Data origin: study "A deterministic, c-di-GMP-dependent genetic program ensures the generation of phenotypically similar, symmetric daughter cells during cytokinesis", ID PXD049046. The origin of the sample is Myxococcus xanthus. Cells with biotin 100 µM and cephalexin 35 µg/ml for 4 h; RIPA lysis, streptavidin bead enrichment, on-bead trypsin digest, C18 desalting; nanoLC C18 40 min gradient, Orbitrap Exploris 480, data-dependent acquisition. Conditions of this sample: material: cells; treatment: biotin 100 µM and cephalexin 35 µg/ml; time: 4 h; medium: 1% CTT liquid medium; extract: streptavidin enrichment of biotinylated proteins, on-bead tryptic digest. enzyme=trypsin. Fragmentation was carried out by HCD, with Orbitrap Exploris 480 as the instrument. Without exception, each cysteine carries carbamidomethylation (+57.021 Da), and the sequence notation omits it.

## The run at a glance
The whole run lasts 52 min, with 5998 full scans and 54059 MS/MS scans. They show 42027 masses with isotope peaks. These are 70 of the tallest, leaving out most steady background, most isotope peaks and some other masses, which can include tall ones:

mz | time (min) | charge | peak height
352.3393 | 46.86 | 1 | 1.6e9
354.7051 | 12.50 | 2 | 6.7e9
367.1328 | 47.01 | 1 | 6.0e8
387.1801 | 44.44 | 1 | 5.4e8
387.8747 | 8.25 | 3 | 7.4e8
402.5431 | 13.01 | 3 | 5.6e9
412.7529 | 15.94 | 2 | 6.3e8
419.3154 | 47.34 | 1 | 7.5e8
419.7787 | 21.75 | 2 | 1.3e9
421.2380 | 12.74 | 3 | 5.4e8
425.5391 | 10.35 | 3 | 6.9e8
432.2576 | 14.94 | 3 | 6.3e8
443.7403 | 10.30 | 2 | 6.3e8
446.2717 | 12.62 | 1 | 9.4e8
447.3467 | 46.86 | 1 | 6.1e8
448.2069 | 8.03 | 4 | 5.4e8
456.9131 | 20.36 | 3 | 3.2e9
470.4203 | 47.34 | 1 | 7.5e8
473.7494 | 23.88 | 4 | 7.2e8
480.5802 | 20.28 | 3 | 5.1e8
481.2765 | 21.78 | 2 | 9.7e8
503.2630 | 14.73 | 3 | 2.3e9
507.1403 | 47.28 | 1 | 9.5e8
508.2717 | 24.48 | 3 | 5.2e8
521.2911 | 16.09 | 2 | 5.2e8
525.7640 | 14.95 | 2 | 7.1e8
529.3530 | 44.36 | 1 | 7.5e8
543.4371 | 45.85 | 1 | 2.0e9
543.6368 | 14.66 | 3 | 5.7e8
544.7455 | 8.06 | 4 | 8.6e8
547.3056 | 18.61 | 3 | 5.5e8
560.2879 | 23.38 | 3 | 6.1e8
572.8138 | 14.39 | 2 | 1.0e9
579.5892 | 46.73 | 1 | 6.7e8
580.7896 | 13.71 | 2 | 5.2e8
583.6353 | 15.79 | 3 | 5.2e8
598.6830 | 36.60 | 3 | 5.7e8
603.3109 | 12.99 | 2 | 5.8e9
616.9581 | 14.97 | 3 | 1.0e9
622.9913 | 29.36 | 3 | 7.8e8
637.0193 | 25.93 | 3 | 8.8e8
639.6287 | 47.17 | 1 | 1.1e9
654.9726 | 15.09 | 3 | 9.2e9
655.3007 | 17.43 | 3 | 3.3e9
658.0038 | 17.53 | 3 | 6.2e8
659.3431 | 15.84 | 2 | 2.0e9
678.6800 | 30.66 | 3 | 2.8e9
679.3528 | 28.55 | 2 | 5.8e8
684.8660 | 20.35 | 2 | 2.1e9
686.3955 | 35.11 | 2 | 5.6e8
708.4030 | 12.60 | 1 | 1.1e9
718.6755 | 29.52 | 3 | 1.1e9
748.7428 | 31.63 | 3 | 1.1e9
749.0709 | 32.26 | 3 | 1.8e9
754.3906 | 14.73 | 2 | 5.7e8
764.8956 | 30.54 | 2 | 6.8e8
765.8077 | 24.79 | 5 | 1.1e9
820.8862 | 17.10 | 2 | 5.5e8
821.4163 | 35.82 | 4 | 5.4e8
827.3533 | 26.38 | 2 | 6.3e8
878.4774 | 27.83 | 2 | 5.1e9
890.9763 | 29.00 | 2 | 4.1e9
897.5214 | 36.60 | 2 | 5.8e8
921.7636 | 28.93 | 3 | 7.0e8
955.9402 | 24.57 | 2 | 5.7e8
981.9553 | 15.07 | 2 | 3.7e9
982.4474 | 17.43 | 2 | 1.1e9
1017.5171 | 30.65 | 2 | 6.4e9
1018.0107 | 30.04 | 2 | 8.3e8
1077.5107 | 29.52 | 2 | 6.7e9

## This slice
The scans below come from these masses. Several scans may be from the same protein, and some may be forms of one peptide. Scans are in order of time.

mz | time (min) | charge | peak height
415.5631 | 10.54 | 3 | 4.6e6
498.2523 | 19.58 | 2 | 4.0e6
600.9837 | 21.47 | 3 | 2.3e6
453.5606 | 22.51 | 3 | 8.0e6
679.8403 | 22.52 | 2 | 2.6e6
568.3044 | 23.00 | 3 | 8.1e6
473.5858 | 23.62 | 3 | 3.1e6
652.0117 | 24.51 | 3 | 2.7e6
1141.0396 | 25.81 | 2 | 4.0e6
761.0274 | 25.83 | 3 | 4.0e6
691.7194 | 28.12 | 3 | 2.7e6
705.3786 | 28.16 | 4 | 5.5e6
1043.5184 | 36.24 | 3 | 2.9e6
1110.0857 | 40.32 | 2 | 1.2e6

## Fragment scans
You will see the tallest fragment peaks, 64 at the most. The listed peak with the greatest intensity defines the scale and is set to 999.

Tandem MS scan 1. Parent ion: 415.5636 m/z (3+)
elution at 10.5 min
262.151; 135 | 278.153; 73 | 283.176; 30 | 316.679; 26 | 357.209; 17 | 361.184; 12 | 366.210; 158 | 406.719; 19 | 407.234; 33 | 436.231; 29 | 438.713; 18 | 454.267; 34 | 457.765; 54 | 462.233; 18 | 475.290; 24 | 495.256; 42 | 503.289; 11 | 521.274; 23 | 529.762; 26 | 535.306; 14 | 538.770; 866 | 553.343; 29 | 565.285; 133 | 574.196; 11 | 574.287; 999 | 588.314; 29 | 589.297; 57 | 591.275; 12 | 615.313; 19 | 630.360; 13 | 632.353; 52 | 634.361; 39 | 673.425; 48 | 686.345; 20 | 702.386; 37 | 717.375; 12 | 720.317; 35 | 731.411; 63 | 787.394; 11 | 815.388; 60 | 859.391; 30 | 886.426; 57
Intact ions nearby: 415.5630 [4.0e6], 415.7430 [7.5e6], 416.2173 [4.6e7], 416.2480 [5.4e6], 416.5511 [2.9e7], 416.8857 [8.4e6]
Top candidate: DSKPGKPVFNR
Match confidence: highly likely
From: Glutamine--tRNA ligase (glnS, Q1D9U0)
Peak labels: 457.77 y8²⁺ | 632.35 y5 | 436.23 y3 | 316.68 y5²⁺ | 535.31 y4

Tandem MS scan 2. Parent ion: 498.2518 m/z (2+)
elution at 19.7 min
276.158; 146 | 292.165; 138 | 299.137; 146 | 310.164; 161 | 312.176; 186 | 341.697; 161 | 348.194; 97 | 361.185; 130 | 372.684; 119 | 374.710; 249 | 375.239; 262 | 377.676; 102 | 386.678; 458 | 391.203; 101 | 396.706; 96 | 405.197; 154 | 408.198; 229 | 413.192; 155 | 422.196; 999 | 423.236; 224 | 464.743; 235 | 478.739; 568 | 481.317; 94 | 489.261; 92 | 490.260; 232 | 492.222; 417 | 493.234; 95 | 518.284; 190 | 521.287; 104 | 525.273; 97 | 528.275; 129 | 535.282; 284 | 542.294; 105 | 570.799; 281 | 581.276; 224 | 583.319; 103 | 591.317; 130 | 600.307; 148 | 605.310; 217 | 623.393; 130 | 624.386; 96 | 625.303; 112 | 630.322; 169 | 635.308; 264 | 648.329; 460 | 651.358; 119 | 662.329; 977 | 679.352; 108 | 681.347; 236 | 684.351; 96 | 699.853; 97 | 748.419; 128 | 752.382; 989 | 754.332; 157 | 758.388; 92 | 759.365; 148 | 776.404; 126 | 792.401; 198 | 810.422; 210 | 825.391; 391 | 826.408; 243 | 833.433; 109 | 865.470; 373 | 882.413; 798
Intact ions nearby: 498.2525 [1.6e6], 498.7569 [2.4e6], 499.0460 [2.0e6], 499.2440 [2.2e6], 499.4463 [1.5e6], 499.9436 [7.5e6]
Top candidate: LGYGIMDAR
Match confidence: almost certain
From: Histidinol-phosphate aminotransferase (hisC, Q1D556)
Peak labels: 662.33 y6 | 882.41 y8 | 492.22 y4 | 825.39 y7 | 605.31 y5 | 413.19 y7²⁺ | 361.19 y3 | 391.20 b4
Apparently also in the isolation window: MLAYLEEK (2+, m/z 498.76): 405.20 y3 | 518.28 y4 | 681.35 y5 | 752.38 y6 | 865.47 y7

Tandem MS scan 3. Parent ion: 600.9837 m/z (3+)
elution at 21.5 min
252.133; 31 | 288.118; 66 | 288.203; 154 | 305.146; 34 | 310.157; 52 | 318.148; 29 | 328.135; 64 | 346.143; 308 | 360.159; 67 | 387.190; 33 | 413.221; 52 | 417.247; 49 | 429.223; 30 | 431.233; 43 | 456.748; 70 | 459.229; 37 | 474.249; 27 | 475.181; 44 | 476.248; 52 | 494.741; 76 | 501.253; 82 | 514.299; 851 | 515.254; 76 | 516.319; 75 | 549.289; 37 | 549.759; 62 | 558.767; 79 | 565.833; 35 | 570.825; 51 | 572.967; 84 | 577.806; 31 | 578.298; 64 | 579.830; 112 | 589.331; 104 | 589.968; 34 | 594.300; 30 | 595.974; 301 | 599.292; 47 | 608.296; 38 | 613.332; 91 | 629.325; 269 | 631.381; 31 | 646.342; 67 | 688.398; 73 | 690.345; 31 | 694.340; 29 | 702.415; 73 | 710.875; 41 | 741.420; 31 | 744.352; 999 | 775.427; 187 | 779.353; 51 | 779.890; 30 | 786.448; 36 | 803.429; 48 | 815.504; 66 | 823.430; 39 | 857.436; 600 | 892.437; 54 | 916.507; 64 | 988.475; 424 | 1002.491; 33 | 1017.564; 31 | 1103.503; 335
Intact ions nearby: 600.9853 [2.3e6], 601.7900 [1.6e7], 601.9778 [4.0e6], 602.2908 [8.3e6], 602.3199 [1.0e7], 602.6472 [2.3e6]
Top candidate: CEQVIKDAAGNVVELR
Match confidence: highly likely
From: Glutamine--tRNA ligase (glnS, Q1D9U0)
Peak labels: 288.20 y2 | 516.32 y4 | 417.25 y3 | 786.45 y7 | 577.81 y11-NH3²⁺
Apparently also in the isolation window: VDMLDDPELR (2+, m/z 601.79): 346.14 b3 | 459.23 b4 | 514.30 y4 | 629.33 y5 | 744.35 y6 | 857.44 y7 | 988.48 y8 | 1103.50 y9

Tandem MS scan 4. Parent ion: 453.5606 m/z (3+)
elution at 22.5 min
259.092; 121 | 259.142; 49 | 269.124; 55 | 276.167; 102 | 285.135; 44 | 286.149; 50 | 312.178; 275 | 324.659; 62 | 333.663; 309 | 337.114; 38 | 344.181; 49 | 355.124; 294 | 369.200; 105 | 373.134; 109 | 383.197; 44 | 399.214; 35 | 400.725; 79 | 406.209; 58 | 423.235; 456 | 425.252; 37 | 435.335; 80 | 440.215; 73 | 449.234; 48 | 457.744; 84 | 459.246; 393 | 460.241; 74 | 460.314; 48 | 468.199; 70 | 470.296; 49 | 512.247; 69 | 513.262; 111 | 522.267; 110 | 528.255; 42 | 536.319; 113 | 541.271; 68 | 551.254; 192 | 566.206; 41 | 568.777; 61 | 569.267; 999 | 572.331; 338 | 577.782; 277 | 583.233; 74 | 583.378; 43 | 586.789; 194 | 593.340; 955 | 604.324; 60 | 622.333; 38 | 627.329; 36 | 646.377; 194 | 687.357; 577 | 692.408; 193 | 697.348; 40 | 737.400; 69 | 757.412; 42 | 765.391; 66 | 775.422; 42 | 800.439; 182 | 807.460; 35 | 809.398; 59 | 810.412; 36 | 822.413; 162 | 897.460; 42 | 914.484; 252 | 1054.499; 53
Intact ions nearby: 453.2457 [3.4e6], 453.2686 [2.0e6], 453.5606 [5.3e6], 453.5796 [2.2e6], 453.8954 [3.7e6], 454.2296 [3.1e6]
Top candidate: SVEENLDLFHR
Match confidence: almost certain
From: Glutamine--tRNA ligase (glnS, Q1D9U0)
Peak labels: 687.36 y5 | 459.25 y3 | 572.33 y4 | 355.12 EEN-H2O internal | 577.78 y9-H2O²⁺ | 312.18 y2 | 914.48 y7 | 586.79 y9²⁺ | 800.44 y6 | 513.26 y8-H2O²⁺ | 522.27 y8²⁺ | 373.13 EEN internal | 457.74 y7²⁺ | 400.73 y6²⁺ | 344.18 y5²⁺ | 449.23 y7-NH3²⁺ | 897.46 y7-NH3
Apparently also in the isolation window: ERPEGPVGLFTR (3+, m/z 453.24): 276.17 y2 | 286.15 b2 | 423.24 y3 | 512.25 b4 | 536.32 y4 | 569.27 b5 | 593.34 y5 | 692.41 y6 | 765.39 b7 | 822.41 b8

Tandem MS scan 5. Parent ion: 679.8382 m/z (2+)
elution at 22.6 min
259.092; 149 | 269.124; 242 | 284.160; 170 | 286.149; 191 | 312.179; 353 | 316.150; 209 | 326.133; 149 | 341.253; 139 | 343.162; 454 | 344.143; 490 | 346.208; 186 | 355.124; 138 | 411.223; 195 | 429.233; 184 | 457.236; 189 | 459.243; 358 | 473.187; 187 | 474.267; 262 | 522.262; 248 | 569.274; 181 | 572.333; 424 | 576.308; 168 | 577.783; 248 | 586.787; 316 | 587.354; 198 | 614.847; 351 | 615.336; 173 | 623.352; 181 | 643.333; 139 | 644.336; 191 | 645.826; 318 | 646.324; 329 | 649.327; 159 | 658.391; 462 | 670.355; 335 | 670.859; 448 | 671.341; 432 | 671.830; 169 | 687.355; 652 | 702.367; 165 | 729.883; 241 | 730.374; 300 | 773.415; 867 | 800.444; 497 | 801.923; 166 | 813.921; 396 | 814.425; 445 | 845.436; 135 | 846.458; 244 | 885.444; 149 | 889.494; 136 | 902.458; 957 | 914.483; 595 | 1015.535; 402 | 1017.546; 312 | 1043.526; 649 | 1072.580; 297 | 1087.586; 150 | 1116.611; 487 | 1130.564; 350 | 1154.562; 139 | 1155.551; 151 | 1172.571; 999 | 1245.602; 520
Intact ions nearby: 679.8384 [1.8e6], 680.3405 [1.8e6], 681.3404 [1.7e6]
The same neutral mass as scan 4, in a different charge state and at about the same time. The peaks in common include that scan's y2, y3, y4, y5, y6, y7, y8²⁺ and y9²⁺.
Top candidate: SVEENLDLFHR
Match confidence: almost certain
From: Glutamine--tRNA ligase (glnS, Q1D9U0)
Peak labels: 1172.57 y9 | 687.36 y5 | 1043.53 y8 | 914.48 y7 | 800.44 y6 | 572.33 y4 | 459.24 y3 | 312.18 y2 | 586.79 y9²⁺ | 577.78 y9-H2O²⁺ | 522.26 y8²⁺ | 316.15 b3 | 1155.55 y9-NH3 | 1154.56 y9-H2O
Apparently also in the isolation window: LNDLEDALQQAK (2+, m/z 679.35): 343.16 b3 | 346.21 y3 | 474.27 y4 | 587.35 y5 | 658.39 y6 | 773.42 y7 | 902.46 y8 | 1015.54 y9 | 1130.56 y10

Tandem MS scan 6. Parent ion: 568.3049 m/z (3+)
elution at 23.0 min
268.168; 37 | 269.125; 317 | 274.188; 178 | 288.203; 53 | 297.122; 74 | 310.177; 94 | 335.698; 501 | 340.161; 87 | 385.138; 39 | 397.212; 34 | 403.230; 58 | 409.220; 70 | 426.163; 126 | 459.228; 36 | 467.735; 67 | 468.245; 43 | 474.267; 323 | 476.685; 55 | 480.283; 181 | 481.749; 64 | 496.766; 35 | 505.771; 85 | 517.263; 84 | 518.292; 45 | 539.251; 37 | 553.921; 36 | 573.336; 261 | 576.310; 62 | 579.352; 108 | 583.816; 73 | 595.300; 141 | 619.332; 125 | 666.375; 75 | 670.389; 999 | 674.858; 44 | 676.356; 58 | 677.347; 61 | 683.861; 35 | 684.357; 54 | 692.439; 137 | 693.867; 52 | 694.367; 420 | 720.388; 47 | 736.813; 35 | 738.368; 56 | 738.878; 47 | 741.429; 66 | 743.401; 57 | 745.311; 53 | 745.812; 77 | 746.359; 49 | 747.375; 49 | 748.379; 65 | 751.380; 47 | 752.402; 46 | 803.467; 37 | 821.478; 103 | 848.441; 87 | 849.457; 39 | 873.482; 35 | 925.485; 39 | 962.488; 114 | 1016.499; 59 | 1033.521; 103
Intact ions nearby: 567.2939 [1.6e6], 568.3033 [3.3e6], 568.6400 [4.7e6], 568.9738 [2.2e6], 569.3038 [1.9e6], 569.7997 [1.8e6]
Top candidate: GTLHWVPGNAPVAEVR
Match confidence: almost certain
From: Glutamine--tRNA ligase (glnS, Q1D9U0)
Peak labels: 670.39 y6 | 335.70 y6²⁺ | 694.37 b6 | 474.27 y4 | 269.13 PGN internal | 573.34 y5 | 274.19 y2 | 595.30 b5 | 962.49 b9 | 1033.52 b10 | 848.44 b8 | 340.16 PGNA internal | 517.26 b10²⁺ | 666.38 a6 | 409.22 b4 | 741.43 y7 | 481.75 b9²⁺ | 1016.50 b10-NH3 | 403.23 y3 | 676.36 b6-H2O | 268.17 APV internal | 496.77 y10-NH3²⁺

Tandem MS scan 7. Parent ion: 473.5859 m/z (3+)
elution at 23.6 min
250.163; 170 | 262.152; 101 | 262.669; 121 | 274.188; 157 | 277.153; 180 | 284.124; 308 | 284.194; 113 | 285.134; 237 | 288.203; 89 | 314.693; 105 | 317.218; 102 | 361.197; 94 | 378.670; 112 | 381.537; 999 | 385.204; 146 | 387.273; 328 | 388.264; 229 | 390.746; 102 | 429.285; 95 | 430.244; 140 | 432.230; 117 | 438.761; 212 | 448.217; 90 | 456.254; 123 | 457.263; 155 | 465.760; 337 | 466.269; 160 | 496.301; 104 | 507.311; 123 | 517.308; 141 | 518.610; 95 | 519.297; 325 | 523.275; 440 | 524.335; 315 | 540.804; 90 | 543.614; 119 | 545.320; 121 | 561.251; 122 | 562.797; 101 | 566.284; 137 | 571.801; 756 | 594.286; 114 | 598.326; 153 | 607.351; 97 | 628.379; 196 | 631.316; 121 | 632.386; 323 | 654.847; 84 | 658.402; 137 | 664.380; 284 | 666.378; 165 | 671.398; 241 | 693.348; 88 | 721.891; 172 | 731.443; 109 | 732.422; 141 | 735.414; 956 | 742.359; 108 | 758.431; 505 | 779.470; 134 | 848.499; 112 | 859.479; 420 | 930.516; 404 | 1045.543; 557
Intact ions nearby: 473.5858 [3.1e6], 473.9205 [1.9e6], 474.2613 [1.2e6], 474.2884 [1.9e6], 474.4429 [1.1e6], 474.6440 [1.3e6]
Top candidate: LYPDATSFHLVR
Match confidence: almost certain
From: Histidinol-phosphate aminotransferase (hisC, Q1D556)
Peak labels: 381.54 y10³⁺ | 571.80 y10²⁺ | 1045.54 y9 | 758.43 y6 | 523.28 y9²⁺ | 859.48 y7 | 930.52 y8 | 465.76 y8²⁺ | 387.27 y3 | 524.34 y4 | 284.12 PDA internal | 671.40 y5 | 277.15 b2 | 274.19 y2 | 430.24 y7²⁺ | 262.67 y4²⁺ | 562.80 y10-H2O²⁺

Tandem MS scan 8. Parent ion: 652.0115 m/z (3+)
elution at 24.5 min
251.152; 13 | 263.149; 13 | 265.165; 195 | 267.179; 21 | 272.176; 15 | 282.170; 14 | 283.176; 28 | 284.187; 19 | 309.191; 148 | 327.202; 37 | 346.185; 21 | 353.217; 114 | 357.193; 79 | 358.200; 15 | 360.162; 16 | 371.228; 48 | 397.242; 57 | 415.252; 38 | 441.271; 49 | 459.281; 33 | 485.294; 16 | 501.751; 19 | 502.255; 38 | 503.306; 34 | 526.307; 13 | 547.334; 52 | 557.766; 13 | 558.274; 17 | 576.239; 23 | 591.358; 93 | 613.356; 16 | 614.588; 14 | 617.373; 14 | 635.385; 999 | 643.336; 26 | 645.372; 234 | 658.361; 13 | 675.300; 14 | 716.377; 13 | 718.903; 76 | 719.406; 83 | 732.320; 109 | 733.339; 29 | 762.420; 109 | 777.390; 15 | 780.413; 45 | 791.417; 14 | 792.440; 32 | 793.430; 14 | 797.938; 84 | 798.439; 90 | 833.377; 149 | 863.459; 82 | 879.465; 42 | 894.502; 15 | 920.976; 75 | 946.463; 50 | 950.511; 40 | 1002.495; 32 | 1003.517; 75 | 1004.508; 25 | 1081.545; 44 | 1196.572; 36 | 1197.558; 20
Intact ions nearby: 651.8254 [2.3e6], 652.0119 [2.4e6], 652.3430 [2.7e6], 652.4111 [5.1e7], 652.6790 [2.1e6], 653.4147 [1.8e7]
Top candidate: IDMASPNPVLRDPPIYR
Match confidence: highly likely
From: Glutamine--tRNA ligase (glnS, Q1D9U0)
Peak labels: 645.37 y5 | 762.42 y13²⁺ | 798.44 y14²⁺ iso1 | 797.94 y14²⁺ | 719.41 y12²⁺ iso1 | 863.46 y15²⁺ | 718.90 y12²⁺ | 920.98 y16²⁺ | 360.16 b3 | 613.36 y10²⁺
Apparently also in the isolation window: LGWLTGVDDNGR (2+, m/z 651.82): 346.19 y3 | 357.19 b3 | 576.24 y5 | 833.38 y8 | 946.46 y9

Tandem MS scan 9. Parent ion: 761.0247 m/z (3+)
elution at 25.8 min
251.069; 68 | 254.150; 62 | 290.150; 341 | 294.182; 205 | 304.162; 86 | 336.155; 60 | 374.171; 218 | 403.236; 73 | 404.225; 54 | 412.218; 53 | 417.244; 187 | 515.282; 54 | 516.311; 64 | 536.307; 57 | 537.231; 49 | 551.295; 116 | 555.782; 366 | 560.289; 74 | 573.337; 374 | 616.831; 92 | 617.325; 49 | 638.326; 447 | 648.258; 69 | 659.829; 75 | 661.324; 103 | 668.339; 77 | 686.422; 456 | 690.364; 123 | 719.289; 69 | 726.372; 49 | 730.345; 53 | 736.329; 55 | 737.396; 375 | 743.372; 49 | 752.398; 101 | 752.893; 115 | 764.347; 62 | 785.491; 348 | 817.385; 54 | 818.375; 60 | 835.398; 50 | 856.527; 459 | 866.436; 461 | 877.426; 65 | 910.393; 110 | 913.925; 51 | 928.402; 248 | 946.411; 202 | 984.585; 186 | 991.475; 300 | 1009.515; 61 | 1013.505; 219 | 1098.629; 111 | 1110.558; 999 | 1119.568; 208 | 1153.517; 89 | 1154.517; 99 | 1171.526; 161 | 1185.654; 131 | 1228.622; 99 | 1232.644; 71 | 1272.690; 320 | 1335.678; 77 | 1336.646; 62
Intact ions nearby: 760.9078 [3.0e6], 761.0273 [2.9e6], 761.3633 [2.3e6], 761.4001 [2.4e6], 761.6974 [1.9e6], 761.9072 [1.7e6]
Top candidate: GTLGTGQDSEPQPFEVSFQTR
Match confidence: highly likely
From: Lipoprotein (MXAN_6978, Q1CWY1)
Peak labels: 1110.56 y9 | 866.44 y7 | 638.33 y5 | 737.40 y6 | 555.78 y9²⁺ | 928.40 b10-H2O | 1013.51 y8 | 374.17 PFE internal | 946.41 b10 | 1171.53 b12 | 551.30 y4 | 1154.52 b12-H2O iso1 | 1153.52 b12-H2O | 668.34 y11²⁺ | 1335.68 y11 | 659.83 y11-NH3²⁺ | 254.15 b3-H2O | 404.23 y3 | 412.22 b5-H2O
Apparently also in the isolation window: TFSSNQAVLGVIER (2+, m/z 760.91): 304.16 y2 | 336.16 b3 | 417.24 y3 | 516.31 y4 | 537.23 b5 | 573.34 y5 | 686.42 y6 | 736.33 b7 | 785.49 y7 | 835.40 b8 | 856.53 y8 | 984.59 y9 | 1098.63 y10 | 1185.65 y11 | 1272.69 y12

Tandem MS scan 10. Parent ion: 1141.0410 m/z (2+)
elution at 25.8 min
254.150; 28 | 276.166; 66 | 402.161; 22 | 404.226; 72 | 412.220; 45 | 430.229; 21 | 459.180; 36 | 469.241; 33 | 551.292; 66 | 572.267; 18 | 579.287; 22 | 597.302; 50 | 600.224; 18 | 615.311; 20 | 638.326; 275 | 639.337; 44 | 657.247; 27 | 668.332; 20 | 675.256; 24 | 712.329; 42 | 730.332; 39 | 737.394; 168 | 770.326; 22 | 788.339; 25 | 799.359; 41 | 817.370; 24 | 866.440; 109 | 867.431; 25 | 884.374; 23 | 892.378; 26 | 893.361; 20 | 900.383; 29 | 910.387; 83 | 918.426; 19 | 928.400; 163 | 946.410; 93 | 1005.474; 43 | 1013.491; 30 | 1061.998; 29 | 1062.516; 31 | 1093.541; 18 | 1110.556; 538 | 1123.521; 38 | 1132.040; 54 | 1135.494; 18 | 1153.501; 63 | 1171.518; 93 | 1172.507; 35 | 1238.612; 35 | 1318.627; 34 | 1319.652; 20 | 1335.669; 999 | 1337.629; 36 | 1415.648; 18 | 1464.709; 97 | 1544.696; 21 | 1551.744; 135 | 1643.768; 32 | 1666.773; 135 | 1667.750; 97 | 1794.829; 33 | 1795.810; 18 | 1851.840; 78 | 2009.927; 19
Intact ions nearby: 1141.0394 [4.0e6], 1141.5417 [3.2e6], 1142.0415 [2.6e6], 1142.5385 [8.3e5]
The same neutral mass as scan 9, in a different charge state and at about the same time. Recurring here: that scan's y4, y5, y6, y7, y8, y9, y11 and y11²⁺.
Top candidate: GTLGTGQDSEPQPFEVSFQTR
Match confidence: almost certain
From: Lipoprotein (MXAN_6978, Q1CWY1)
Peak labels: 1335.67 y11 | 1110.56 y9 | 638.33 y5 | 737.39 y6 | 928.40 b10-H2O | 1666.77 y14 | 1551.74 y13 | 866.44 y7 | 1464.71 y12 | 1171.52 b12 | 946.41 b10 | 1851.84 y16 | 404.23 y3 | 276.17 y2 | 551.29 y4 | 1153.50 b12-H2O | 1132.04 precursor-H2O²⁺ | 597.30 b7-H2O | 412.22 b5-H2O | 1005.47 y18²⁺ | 712.33 b8-H2O | 799.36 b9-H2O | 730.33 b8 | 1238.61 y10 | 1318.63 y11-NH3 | 469.24 b6-H2O | 1794.83 y15 | 1643.77 b16 | 1013.49 y8 | 1062.00 y19²⁺ | 254.15 b3-H2O | 817.37 b9 | 402.16 TGQD internal | 1544.70 b15 | 430.23 b5 | 615.31 b7 | 668.33 y11²⁺ | 2009.93 y18 | 1415.65 b14 | 1093.54 y9-NH3

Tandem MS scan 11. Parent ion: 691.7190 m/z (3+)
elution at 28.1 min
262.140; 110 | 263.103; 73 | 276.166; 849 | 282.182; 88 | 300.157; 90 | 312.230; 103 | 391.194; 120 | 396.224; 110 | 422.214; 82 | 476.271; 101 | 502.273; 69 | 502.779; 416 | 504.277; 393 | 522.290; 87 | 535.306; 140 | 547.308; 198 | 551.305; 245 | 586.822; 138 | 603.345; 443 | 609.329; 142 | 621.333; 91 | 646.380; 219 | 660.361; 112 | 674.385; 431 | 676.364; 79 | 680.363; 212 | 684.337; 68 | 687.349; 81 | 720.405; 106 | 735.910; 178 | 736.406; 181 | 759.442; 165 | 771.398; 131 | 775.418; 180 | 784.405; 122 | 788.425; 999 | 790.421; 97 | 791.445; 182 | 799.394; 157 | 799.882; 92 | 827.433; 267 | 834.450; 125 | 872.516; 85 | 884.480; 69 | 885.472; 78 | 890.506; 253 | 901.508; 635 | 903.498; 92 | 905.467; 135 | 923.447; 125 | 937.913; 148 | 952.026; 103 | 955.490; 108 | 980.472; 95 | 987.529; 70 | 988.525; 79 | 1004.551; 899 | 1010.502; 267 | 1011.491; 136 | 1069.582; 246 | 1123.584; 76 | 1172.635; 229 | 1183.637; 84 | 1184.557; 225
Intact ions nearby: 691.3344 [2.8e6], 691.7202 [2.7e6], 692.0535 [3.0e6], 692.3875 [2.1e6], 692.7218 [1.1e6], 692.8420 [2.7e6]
Top candidate: VAVEAIHAVNPALNAVIDTR
Match confidence: almost certain
From: Amidase family protein (MXAN_2852, Q1D8G0)
Peak labels: 788.43 y7 | 1004.55 b10 | 276.17 y2 | 901.51 y8 | 603.35 y5 | 674.39 y6 | 502.78 b10²⁺ | 504.28 y4 | 890.51 b9 | 1069.58 y10 | 551.31 b11²⁺ | 1172.64 b12 | 791.45 b8 | 736.41 b15²⁺ iso1 | 735.91 b15²⁺ | 535.31 y10²⁺ | 586.82 b12²⁺ | 771.40 y7-NH3 | 391.19 y3 | 396.22 b8²⁺ | 720.41 b7 | 952.03 y18²⁺ | 300.16 AVE internal | 282.18 PAL internal | 1183.64 y11 | 422.21 HAVN internal | 987.53 y19²⁺ | 884.48 y8-NH3

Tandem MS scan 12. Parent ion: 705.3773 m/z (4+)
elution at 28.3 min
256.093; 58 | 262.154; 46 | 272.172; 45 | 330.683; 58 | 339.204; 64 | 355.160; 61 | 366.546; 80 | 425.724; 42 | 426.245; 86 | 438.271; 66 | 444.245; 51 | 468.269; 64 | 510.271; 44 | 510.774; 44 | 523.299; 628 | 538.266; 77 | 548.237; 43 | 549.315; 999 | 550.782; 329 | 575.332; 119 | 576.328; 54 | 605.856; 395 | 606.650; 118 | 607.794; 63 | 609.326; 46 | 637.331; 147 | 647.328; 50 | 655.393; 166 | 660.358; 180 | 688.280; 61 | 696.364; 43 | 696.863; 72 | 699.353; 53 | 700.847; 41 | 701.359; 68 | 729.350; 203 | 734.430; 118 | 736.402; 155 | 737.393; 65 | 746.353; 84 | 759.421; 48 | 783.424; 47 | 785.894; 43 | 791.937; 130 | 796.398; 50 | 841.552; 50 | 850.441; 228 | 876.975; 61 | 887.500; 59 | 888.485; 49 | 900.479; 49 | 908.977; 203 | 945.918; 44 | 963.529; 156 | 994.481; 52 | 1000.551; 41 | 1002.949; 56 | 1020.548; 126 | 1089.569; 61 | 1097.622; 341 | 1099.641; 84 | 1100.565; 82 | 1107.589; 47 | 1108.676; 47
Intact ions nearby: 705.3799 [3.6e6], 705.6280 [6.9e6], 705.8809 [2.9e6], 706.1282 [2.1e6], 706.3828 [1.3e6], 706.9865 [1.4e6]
Top candidate: LDTAHVVNLGSEDGTVIPLGAVHPPPGR
Match confidence: almost certain
From: Lipoprotein (MXAN_6978, Q1CWY1)
Peak labels: 549.32 y11²⁺ | 523.30 y5 | 605.86 y12²⁺ | 1097.62 y11 | 850.44 b8 | 660.36 y6 | 655.39 y13²⁺ | 963.53 b9 | 736.40 b7 | 637.33 b6 | 791.94 y16²⁺ | 1020.55 b10 | 575.33 PLGAVH internal | 734.43 y15²⁺ | 426.25 y4 | 746.35 b15-H2O²⁺ | 366.55 y11³⁺ | 538.27 b5 | 438.27 PLGAV internal | 339.20 PLGA internal | 1089.57 b11-H2O | 330.68 y6²⁺ | 444.25 y9²⁺ | 759.42 y7 | 1107.59 b11 | 783.42 y16-NH3²⁺ | 262.15 y5²⁺ | 510.77 b10²⁺ | 510.27 a5 | 425.72 b8²⁺

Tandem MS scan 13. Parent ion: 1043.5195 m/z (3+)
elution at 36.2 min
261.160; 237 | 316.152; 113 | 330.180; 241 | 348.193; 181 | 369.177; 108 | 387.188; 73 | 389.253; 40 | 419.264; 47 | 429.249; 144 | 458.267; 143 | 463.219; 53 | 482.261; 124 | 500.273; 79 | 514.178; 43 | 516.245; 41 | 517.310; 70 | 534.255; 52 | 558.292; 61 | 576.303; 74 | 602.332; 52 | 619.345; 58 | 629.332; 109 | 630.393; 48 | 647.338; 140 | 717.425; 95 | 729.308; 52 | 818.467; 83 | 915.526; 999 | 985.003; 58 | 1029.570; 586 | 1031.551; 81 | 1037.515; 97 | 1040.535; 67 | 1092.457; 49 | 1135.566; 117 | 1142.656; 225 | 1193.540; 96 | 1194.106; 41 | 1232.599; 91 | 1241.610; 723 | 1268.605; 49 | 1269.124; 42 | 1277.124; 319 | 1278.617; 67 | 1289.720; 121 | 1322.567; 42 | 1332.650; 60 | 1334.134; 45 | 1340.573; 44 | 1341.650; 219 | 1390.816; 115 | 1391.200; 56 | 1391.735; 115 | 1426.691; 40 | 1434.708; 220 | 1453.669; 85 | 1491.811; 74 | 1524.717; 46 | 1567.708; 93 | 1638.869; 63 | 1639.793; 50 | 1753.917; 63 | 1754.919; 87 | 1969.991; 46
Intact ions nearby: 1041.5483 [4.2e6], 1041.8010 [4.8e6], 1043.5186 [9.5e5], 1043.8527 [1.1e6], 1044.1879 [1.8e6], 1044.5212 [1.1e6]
Top candidate: LFSVEAPDADDSKDFTTFLNPTSLQTLR
Match confidence: almost certain
From: Glutamine--tRNA ligase (glnS, Q1D9U0)
Peak labels: 915.53 y8 | 1241.61 y22²⁺ | 1029.57 y9 | 1277.12 y23²⁺ | 330.18 b3-H2O | 261.16 b2 | 1142.66 y10 | 1434.71 y26²⁺ | 1341.65 y24²⁺ | 348.19 b3 | 429.25 b4-H2O | 458.27 y8²⁺ | 647.34 b6 | 1289.72 y11 | 1135.57 y20²⁺ | 316.15 SVE internal | 629.33 b6-H2O | 1037.52 precursor-H2O³⁺ | 717.43 y6 | 1232.60 y22-H2O²⁺ | 1754.92 y15 iso1 | 818.47 y7 | 1491.81 y13 | 576.30 b5 | 387.19 SVEA internal | 517.31 y4 | 1638.87 y14 | 1753.92 y15 | 558.29 b5-H2O | 1332.65 y24-H2O²⁺ | 619.35 a6 | 1391.20 y25²⁺ | 463.22 FSVE internal | 1268.61 y23-NH3²⁺ | 630.39 y5 | 514.18 PDADD internal | 389.25 y3

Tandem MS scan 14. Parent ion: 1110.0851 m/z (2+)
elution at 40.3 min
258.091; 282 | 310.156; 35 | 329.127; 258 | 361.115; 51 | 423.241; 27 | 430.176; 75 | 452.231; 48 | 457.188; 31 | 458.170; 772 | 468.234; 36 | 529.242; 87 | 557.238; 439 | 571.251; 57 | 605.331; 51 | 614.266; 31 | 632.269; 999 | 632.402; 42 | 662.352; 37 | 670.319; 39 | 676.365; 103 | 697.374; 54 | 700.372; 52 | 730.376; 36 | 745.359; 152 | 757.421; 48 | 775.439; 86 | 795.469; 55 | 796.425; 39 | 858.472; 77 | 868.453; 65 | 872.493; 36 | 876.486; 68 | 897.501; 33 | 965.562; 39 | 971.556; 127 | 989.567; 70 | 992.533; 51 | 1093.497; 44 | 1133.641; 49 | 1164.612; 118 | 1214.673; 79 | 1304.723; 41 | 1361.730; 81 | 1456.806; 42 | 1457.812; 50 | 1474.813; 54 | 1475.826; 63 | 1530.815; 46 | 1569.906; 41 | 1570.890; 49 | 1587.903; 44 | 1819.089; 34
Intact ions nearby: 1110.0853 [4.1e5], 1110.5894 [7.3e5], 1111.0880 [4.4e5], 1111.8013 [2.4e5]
Top candidate: AVLTSGFVTLGSVELLPCAEVG
Match confidence: highly likely
From: Lipoprotein (MXAN_6978, Q1CWY1)
Peak labels: 632.27 y6 | 458.17 PCAE internal | 557.24 PCAEV internal | 329.13 PCA internal | 745.36 y7 | 971.56 b10-H2O | 676.37 b7 | 775.44 b8 | 1361.73 b14 | 1214.67 b13-H2O | 858.47 b9-H2O | 989.57 b10 | 876.49 b9 | 1475.83 b15 iso1 | 1474.81 b15 | 361.12 CAE internal | 1457.81 b15-H2O iso1 | 1133.64 b12 | 757.42 b8-H2O | 1587.90 b16 | 1456.81 b15-H2O | 1569.91 b16-H2O | 614.27 y6-H2O

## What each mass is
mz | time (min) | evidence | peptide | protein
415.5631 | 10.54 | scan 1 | DSKPGKPVFNR | glnS
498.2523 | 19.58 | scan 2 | LGYGIMDAR | hisC
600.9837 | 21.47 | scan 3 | CEQVIKDAAGNVVELR | glnS
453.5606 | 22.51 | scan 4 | SVEENLDLFHR | glnS
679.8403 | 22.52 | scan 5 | SVEENLDLFHR | glnS
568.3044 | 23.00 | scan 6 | GTLHWVPGNAPVAEVR | glnS
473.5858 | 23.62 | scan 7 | LYPDATSFHLVR | hisC
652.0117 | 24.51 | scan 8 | IDMASPNPVLRDPPIYR | glnS
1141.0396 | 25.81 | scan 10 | GTLGTGQDSEPQPFEVSFQTR | Lipoprotein (Q1CWY1)
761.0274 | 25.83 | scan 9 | GTLGTGQDSEPQPFEVSFQTR | Lipoprotein (Q1CWY1)
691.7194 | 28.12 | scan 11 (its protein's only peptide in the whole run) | VAVEAIHAVNPALNAVIDTR | Amidase family protein (Q1D8G0) (rests on one peptide)
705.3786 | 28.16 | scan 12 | LDTAHVVNLGSEDGTVIPLGAVHPPPGR | Lipoprotein (Q1CWY1)
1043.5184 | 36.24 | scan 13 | LFSVEAPDADDSKDFTTFLNPTSLQTLR | glnS
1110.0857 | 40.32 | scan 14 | AVLTSGFVTLGSVELLPCAEVG | Lipoprotein (Q1CWY1)

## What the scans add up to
- Scans 1, 3, 4, 5, 6, 8 and 13: 6 peptides of Glutamine--tRNA ligase (glnS, Q1D9U0). These scans cover residues 152-162, 179-195, 423-438, 458-473, 478-505 and 536-546 of its 562 residues.
- Scans 2 and 7: 2 peptides of Histidinol-phosphate aminotransferase (hisC, Q1D556). These scans cover residues 62-73 and 234-242 of its 363 residues.
- Scans 9, 10, 12 and 14: 3 peptides of Lipoprotein (MXAN_6978, Q1CWY1). These scans cover residues 61-82, 108-135 and 174-194 of its 255 residues.